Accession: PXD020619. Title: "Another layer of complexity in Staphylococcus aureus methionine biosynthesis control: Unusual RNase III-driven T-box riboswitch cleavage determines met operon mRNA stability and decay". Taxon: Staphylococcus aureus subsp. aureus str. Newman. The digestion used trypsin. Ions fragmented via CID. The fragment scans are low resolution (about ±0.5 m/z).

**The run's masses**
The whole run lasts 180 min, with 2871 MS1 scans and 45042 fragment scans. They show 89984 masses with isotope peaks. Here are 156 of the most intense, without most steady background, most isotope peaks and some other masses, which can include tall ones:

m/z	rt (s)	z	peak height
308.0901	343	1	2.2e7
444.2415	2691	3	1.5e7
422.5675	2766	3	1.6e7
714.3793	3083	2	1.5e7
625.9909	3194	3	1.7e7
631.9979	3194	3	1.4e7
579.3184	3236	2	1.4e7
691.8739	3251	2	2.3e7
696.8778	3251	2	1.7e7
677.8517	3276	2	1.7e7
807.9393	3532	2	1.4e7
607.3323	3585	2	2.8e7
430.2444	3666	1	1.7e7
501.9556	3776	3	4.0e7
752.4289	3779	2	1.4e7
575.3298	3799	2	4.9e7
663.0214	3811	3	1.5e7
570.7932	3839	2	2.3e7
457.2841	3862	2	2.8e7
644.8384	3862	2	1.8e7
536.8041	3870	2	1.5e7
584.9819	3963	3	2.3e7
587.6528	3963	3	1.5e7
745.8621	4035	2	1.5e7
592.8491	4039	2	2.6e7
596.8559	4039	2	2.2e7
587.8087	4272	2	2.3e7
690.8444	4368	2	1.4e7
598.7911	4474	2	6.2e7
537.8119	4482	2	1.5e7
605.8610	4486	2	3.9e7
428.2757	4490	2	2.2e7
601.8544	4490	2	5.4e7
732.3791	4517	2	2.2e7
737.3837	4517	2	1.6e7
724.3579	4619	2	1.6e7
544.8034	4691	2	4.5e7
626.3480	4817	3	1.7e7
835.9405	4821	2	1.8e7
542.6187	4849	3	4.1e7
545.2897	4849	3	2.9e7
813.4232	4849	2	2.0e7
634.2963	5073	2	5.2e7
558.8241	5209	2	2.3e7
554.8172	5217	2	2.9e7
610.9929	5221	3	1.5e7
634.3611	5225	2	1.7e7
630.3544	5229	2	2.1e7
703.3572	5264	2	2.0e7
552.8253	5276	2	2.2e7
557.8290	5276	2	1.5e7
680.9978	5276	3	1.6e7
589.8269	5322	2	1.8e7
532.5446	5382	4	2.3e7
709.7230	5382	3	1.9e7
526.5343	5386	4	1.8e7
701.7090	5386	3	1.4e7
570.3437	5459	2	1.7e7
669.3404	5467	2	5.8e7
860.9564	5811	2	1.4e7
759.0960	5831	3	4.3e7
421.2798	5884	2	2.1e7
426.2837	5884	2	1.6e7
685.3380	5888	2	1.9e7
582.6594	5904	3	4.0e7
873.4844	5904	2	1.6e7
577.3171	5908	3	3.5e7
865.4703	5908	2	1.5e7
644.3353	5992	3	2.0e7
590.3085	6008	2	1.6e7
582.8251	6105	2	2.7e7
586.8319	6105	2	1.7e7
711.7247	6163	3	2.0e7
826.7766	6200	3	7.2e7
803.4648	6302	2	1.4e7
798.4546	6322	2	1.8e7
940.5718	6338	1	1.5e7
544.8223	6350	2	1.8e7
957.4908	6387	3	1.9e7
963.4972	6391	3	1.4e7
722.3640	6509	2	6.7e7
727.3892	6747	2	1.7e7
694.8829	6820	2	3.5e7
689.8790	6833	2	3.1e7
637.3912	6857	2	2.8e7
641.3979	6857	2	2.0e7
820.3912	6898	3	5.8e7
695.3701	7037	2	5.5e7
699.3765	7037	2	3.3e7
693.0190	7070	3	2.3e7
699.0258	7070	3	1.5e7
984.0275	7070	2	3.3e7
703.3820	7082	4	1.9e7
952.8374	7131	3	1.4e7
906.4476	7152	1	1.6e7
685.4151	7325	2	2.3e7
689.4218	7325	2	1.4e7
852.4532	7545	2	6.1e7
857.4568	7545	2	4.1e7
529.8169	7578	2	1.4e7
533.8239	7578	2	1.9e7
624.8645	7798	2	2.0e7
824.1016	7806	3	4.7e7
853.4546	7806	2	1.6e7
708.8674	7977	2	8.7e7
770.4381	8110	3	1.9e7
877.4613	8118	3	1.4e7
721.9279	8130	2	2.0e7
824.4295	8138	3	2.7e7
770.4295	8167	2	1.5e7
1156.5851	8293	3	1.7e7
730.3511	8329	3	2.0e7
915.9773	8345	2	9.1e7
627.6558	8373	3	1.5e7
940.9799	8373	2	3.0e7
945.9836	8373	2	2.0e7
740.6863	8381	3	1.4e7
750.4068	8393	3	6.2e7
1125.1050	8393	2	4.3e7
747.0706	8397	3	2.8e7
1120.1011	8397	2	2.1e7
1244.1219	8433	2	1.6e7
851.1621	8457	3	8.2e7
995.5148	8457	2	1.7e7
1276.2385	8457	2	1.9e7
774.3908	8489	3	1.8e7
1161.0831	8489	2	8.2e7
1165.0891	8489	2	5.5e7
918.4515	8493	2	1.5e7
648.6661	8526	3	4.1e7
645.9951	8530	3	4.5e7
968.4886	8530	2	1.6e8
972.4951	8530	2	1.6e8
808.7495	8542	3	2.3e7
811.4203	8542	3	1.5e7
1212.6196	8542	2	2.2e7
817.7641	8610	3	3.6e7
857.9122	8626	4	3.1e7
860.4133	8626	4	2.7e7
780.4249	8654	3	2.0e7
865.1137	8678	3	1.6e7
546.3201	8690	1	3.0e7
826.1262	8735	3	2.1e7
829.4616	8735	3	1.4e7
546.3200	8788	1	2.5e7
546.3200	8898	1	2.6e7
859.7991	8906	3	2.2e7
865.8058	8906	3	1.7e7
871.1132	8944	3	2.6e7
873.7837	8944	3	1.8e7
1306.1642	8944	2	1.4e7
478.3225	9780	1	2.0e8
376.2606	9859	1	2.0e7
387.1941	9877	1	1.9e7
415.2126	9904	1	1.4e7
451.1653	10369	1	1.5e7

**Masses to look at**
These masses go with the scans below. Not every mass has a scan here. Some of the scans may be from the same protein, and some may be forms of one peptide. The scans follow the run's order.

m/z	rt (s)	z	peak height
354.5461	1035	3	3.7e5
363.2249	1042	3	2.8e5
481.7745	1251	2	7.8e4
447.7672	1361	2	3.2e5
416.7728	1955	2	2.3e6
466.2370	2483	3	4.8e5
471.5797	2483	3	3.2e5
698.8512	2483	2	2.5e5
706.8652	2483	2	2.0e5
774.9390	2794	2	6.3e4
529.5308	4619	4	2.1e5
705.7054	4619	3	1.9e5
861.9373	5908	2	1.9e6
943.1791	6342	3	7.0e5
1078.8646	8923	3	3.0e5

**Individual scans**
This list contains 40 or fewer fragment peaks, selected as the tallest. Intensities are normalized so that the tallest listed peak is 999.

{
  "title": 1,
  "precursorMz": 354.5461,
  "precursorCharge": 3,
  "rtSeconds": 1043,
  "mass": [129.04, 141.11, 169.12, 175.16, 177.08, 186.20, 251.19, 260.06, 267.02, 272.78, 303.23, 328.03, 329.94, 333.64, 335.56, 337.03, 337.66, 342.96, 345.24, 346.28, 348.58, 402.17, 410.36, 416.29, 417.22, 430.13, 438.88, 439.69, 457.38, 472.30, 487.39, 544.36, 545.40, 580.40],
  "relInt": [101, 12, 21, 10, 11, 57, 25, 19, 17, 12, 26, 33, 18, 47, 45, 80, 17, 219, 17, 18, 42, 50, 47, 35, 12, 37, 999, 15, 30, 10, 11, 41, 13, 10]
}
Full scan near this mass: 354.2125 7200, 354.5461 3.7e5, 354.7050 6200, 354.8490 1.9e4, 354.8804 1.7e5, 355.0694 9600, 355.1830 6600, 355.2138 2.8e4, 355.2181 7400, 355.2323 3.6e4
Leading candidate: GKGFQGAIKR
Confidence: 99%
Next best: none
Protein: Large ribosomal subunit protein uL3 (rplC, A6QJ92)
Ions assigned: y2 (303.23); y3 (416.29); y5 (544.36); y6++ (337.03); y7++ (410.36); y8++ (438.88); b2 (186.20); b2-NH3 (169.12); y3 13C (417.22); y5 13C (545.40)

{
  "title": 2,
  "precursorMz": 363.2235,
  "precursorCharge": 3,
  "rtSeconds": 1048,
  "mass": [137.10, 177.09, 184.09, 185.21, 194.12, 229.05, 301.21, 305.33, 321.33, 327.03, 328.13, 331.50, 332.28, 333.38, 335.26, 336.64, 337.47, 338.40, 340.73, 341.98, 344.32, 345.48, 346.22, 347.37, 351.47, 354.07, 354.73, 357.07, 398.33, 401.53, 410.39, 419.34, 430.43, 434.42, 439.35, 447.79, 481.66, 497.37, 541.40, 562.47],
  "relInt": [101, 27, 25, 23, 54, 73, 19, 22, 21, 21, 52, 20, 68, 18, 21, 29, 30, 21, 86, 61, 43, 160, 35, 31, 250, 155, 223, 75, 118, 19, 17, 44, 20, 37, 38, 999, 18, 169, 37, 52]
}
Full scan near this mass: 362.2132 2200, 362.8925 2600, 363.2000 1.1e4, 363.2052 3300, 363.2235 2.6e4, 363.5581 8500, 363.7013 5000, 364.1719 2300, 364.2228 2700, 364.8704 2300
Leading candidate: GK(+8.01)GFQGAIK(+8.01)R(+10.01)
Confidence: 99%
Next best: none
Protein: Large ribosomal subunit protein uL3 (rplC, A6QJ92)
Ions assigned: y2 (321.33); y3 (434.42); y5 (562.47); y7++ (419.34); y8++ (447.79); b2 (194.12); b4 (398.33)

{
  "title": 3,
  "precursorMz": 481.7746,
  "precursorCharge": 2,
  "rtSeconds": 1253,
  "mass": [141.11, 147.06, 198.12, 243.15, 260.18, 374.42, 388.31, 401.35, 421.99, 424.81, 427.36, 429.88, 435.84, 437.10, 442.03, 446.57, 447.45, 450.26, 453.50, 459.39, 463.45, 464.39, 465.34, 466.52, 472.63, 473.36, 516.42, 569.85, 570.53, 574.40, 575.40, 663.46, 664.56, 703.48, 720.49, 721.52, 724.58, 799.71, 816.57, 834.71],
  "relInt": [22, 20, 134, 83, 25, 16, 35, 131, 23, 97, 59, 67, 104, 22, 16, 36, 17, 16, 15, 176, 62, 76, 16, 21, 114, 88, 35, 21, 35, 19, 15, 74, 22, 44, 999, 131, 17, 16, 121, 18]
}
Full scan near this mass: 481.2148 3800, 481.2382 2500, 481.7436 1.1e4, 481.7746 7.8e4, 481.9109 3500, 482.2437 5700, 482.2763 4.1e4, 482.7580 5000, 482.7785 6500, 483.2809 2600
Leading candidate: (+57.02)-GKGFQGAIK
Confidence: 70%
Next best: none
Protein: Large ribosomal subunit protein uL3 (rplC, A6QJ92), if the peptide is right
Ions assigned: y1 (147.06); y2 (260.18); y4 (388.31); y5 (516.42); y6 (663.46); y7 (720.49); y8++ (424.81); b2 (243.15); b8 (816.57); precursor-H2O++ (472.63); y6 13C (664.56); y7 13C (721.52)

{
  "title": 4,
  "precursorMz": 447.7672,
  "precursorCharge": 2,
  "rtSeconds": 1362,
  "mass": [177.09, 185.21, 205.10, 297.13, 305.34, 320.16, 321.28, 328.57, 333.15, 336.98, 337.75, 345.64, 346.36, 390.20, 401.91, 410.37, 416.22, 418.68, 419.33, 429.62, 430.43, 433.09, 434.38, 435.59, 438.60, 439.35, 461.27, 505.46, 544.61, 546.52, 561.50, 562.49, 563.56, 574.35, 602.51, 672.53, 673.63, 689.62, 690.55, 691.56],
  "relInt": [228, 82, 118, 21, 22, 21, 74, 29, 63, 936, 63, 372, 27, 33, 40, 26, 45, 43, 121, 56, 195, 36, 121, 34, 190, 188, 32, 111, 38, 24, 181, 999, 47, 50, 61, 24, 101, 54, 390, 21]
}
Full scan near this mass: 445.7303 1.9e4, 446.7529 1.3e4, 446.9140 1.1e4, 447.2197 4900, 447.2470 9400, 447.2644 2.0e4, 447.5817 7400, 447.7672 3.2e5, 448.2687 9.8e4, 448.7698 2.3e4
Against scan 2, the neutral mass is about 193.13 Da lighter. Shared peaks include scan 2's y2, y3, y5 and y7++. Shifted by that mass: scan 2's b4 to 205.10 (b2 here).
Leading candidate: GFQGAIK(+8.01)R(+10.01)
Confidence: 99%
Next best: none
Protein: Large ribosomal subunit protein uL3 (rplC, A6QJ92)
Ions assigned: y1 (185.21); y2 (321.28); y3 (434.38); y4 (505.46); y5 (562.49); y6 (690.55); y6++ (345.64); y7++ (419.33); b2 (205.10); b3 (333.15); b4 (390.20); b5 (461.27); b6 (574.35); a2 (177.09); a3 (305.34); precursor-H2O++ (438.60); y5 13C (563.56); y6 13C (691.56)

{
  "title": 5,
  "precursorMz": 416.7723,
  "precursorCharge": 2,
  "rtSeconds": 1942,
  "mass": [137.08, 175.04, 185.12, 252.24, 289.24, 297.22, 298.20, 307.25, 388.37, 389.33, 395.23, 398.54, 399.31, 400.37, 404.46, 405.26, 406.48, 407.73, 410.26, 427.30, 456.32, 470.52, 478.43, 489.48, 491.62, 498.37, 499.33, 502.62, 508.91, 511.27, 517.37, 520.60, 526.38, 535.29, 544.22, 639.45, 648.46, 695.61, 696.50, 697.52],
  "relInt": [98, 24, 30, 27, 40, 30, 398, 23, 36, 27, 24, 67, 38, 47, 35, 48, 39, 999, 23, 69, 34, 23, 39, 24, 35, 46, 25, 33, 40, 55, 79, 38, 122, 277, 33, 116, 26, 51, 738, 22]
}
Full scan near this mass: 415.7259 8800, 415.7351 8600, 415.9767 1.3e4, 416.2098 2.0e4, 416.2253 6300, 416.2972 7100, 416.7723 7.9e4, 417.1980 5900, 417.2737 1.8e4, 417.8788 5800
Leading candidate: K(+8.01)GLVEIR(+10.01)
Confidence: 99%
Next best: none
Protein: Large ribosomal subunit protein uL3 (rplC, A6QJ92)
Ions assigned: y1 (185.12); y2 (298.20); y3 (427.30); y4 (526.38); y5 (639.45); y6 (696.50); b3 (307.25); b5 (535.29); b6 (648.46); y3-NH3 (410.26); b3-H2O (289.24); b4-H2O (388.37); b5-H2O (517.37); precursor-H2O++ (407.73); y6 13C (697.52)

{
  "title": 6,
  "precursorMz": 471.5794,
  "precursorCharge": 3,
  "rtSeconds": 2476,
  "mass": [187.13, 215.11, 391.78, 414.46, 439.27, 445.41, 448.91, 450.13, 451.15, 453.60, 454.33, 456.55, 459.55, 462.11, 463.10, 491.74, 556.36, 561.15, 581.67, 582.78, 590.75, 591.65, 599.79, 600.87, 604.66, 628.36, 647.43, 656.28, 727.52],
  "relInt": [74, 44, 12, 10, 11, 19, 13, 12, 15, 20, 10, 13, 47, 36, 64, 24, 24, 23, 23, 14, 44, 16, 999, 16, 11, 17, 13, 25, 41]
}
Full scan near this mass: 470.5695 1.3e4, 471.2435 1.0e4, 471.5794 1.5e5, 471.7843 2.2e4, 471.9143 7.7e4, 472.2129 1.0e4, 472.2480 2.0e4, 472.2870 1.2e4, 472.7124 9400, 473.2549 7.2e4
Leading candidate: TLSEAEQDTFK(+8.01)K(+8.01)
Confidence: 99%
Next best: none
Protein: ribonucleoside-diphosphate reductase (nrdF, A0A0H3K6R4)
Ions assigned: y8++ (491.74); y9++ (556.36); y10++ (599.79); y11++ (656.28); b2 (215.11); y10-H2O++ (590.75); a2 (187.13)

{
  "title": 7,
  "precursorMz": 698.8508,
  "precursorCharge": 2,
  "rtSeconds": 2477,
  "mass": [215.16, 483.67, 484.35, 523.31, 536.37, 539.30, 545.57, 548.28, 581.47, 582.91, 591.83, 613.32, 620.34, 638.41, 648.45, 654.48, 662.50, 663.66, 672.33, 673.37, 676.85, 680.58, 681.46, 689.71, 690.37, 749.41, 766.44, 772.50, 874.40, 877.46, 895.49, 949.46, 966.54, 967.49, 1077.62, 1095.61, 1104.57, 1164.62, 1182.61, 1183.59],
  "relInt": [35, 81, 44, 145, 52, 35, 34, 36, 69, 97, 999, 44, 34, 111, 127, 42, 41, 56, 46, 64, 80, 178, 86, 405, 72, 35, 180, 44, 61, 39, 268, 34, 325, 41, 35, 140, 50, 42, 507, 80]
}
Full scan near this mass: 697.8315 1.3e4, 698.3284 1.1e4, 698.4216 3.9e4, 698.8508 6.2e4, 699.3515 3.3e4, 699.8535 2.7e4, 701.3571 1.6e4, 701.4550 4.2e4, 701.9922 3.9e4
Against scan 6, this peptide measures about 16.03 Da lighter. Shared peaks include scan 6's b2. Shifted by that mass, divided by the ion's charge: scan 6's y8++ to 483.67, y9++ to 548.28, y10++ to 591.83, y11++ to 648.45.
Leading candidate: TLSEAEQDTFKK
Confidence: 99%
Next best: none
Protein: ribonucleoside-diphosphate reductase (nrdF, A0A0H3K6R4)
Ions assigned: y4 (523.31); y5 (638.41); y6 (766.44); y7 (895.49); y8 (966.54); y8++ (483.67); y9 (1095.61); y9++ (548.28); y10 (1182.61); y10++ (591.83); y11++ (648.45); b2 (215.16); b8 (874.40); y5-H2O (620.34); y6-NH3 (749.41); y7-H2O (877.46); y8-NH3 (949.46); y9-H2O (1077.62); y9-H2O++ (539.30); y10-H2O (1164.62); y10-H2O++ (582.91); b5-H2O (484.35); b6-H2O (613.32); b10-H2O (1104.57); precursor-H2O++ (689.71); y8 13C (967.49); y10 13C (1183.59)

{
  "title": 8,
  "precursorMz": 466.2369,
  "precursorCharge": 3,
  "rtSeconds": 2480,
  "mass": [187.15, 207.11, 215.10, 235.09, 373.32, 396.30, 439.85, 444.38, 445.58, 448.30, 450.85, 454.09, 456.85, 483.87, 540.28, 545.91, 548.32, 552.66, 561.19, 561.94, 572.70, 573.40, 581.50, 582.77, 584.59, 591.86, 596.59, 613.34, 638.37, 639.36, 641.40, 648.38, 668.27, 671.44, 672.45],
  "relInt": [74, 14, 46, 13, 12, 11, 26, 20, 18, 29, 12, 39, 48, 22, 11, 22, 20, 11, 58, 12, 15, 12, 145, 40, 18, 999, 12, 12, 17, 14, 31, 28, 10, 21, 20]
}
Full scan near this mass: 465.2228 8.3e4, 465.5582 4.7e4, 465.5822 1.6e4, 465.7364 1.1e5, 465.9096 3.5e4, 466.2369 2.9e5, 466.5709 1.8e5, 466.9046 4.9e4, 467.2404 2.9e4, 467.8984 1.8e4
The same neutral mass as scan 7, in a different charge state and at about the same time. Recurring here: that scan's b2, y8++, y10++ and y11++.
Leading candidate: TLSEAEQDTFKK
Confidence: 99%
Next best: none
Protein: ribonucleoside-diphosphate reductase (nrdF, A0A0H3K6R4)
Ions assigned: y7++ (448.30); y8++ (483.87); y10++ (591.86); y11++ (648.38); b2 (215.10); y10-H2O++ (582.77); a2 (187.15)

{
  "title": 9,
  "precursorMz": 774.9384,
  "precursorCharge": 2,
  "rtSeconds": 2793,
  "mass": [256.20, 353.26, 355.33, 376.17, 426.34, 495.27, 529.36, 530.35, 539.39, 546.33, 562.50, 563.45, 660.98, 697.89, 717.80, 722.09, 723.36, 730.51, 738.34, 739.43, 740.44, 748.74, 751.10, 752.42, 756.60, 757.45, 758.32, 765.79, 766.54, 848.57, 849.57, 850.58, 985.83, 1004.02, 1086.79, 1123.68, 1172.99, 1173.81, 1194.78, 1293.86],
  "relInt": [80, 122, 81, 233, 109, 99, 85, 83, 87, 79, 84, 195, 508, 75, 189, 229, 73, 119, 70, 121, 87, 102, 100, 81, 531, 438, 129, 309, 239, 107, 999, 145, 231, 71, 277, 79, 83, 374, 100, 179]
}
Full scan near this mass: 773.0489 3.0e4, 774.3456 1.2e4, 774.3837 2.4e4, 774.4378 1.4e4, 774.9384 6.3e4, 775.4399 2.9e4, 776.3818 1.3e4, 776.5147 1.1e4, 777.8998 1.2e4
Leading candidate: unassigned

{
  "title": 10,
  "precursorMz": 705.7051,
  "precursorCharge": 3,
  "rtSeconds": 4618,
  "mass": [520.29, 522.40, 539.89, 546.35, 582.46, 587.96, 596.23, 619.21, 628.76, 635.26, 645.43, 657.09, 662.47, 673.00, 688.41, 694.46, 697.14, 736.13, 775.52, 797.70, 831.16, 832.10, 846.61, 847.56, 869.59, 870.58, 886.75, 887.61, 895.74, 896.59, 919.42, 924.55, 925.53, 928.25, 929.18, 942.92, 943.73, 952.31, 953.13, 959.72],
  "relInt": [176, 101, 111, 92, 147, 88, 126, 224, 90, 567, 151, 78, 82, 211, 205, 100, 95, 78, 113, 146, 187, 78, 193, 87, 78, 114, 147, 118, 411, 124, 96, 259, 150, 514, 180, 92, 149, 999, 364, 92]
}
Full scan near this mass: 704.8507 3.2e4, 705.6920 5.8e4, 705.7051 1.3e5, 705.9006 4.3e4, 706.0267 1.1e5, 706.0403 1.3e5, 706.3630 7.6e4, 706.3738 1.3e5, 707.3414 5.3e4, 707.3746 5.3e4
Leading candidate: VLIENEKDHLSAEDVYLK
Confidence: 99%
Next best: none
Protein: Iron uptake regulatory protein (NWMN_1406, A0A0H3KGM3)
Ions assigned: y4 (522.40); y8 (924.55); y11++ (645.43); y14++ (831.16); y15++ (895.74); y16++ (952.31); y16+++ (635.26); b9++ (539.89); b10++ (596.23); b14++ (797.70); b16++ (928.25); b17+++ (657.09); y8 13C (925.53)

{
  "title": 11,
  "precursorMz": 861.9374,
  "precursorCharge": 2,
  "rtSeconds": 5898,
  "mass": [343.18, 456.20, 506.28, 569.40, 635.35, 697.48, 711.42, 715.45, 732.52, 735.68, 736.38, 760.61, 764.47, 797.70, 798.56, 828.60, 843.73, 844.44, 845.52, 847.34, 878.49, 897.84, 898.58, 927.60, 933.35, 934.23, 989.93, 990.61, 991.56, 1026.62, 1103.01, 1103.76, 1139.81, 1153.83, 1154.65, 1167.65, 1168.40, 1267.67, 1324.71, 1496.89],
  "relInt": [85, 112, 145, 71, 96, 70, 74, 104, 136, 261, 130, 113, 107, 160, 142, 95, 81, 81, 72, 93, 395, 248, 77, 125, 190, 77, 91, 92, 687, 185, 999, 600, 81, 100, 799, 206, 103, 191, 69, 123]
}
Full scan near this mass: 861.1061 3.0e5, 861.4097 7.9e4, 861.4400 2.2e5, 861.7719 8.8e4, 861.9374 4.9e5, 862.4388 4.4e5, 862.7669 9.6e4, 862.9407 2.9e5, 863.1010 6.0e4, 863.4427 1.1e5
Leading candidate: LLNDLYLNEESYTK(+8.01)
Confidence: 99%
Next best: none
Protein: ribonucleoside-diphosphate reductase (nrdF, A0A0H3K6R4)
Ions assigned: y4 (506.28); y5 (635.35); y6 (764.47); y7 (878.49); y8 (991.56); y9 (1154.65); y10 (1267.67); y12 (1496.89); b4 (456.20); b5 (569.40); b6 (732.52); b7 (845.52); b6-NH3 (715.45); b7-NH3 (828.60)

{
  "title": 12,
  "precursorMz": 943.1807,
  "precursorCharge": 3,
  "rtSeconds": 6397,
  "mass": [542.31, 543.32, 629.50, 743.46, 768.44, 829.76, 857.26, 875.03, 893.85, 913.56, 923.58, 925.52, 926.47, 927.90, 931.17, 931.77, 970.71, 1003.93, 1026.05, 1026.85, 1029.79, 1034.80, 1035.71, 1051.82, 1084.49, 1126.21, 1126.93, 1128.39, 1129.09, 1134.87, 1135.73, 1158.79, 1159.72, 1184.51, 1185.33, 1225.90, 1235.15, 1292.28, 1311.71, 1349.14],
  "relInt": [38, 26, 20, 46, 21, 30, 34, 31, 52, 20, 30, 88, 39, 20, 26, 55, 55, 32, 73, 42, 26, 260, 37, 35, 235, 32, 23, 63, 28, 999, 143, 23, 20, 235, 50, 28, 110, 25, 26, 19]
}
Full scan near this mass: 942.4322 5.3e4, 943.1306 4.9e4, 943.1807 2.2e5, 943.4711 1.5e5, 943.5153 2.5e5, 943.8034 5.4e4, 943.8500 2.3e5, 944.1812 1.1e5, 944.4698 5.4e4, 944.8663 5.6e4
Leading candidate: MGGNTVTVQNLEVVQVDTENKVILVK
Confidence: 90%
Next best: none
Protein: Large ribosomal subunit protein uL3 (rplC, A6QJ92)
Ions assigned: y10 (1158.79); y11++ (629.50); y15++ (857.26); y16++ (913.56); y17++ (970.71); y18++ (1034.80); y19++ (1084.49); y20++ (1134.87); y21++ (1184.51); b21++ (1129.09); y8-NH3 (925.52); b6-H2O (542.31); b23++ or y22++ (1235.15); y8-NH3 13C (926.47); y10 13C (1159.72)

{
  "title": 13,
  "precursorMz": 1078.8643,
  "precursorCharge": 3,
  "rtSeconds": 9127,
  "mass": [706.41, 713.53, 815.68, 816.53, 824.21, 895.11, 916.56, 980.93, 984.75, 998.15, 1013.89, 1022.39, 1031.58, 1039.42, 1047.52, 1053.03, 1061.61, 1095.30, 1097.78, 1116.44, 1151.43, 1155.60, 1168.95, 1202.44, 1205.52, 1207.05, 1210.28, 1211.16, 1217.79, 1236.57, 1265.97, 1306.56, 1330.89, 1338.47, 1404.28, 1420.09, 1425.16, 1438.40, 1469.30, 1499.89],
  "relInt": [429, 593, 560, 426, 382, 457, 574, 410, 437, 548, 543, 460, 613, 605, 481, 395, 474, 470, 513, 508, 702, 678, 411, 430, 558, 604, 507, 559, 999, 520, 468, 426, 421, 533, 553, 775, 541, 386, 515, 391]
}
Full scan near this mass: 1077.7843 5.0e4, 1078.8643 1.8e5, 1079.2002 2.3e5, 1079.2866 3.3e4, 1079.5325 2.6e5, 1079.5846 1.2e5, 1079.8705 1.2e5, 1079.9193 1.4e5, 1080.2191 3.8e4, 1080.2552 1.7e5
Leading candidate: NVDVDAYEVGQEVSVDTFVAGDVIDVTGVSK(+8.01)
Confidence: 60%
Next best: none
Protein: Large ribosomal subunit protein uL3 (rplC, A6QJ92), if the peptide is right
Ions assigned: y7 (713.53); y27++ (1404.28); b18++ (984.75); b22++ (1155.60); b23++ (1205.52)

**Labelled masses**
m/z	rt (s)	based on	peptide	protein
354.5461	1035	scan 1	GKGFQGAIKR	rplC
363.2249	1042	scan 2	GK(+8.01)GFQGAIK(+8.01)R(+10.01)	rplC
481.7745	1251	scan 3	(+57.02)-GKGFQGAIK (uncertain)	rplC, if the peptide is right
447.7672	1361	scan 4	GFQGAIK(+8.01)R(+10.01)	rplC
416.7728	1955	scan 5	K(+8.01)GLVEIR(+10.01)	rplC
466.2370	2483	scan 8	TLSEAEQDTFKK	nrdF
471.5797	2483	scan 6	TLSEAEQDTFK(+8.01)K(+8.01)	nrdF
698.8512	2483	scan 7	TLSEAEQDTFKK	nrdF
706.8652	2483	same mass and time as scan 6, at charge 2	TLSEAEQDTFK(+8.01)K(+8.01)	nrdF
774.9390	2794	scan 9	unlabelled	-
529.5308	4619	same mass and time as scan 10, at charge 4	VLIENEKDHLSAEDVYLK	Iron uptake regulatory protein (A0A0H3KGM3)
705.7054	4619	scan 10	VLIENEKDHLSAEDVYLK	Iron uptake regulatory protein (A0A0H3KGM3)
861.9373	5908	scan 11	LLNDLYLNEESYTK(+8.01)	nrdF
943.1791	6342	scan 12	MGGNTVTVQNLEVVQVDTENKVILVK	rplC
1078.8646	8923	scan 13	NVDVDAYEVGQEVSVDTFVAGDVIDVTGVSK(+8.01) (uncertain)	rplC, if the peptide is right

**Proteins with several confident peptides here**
- Scans 1, 2, 4, 5 and 12: 4 peptides of Large ribosomal subunit protein uL3 (rplC, A6QJ92). These scans cover residues 124-133, 173-198 and 206-212 of its 220 residues. Scans 3 and 13 may belong here too.
- Scans 6, 7, 8 and 11: 2 peptides of ribonucleoside-diphosphate reductase (nrdF, A0A0H3K6R4). These scans cover residues 41-52 and 228-241 of its 323 residues.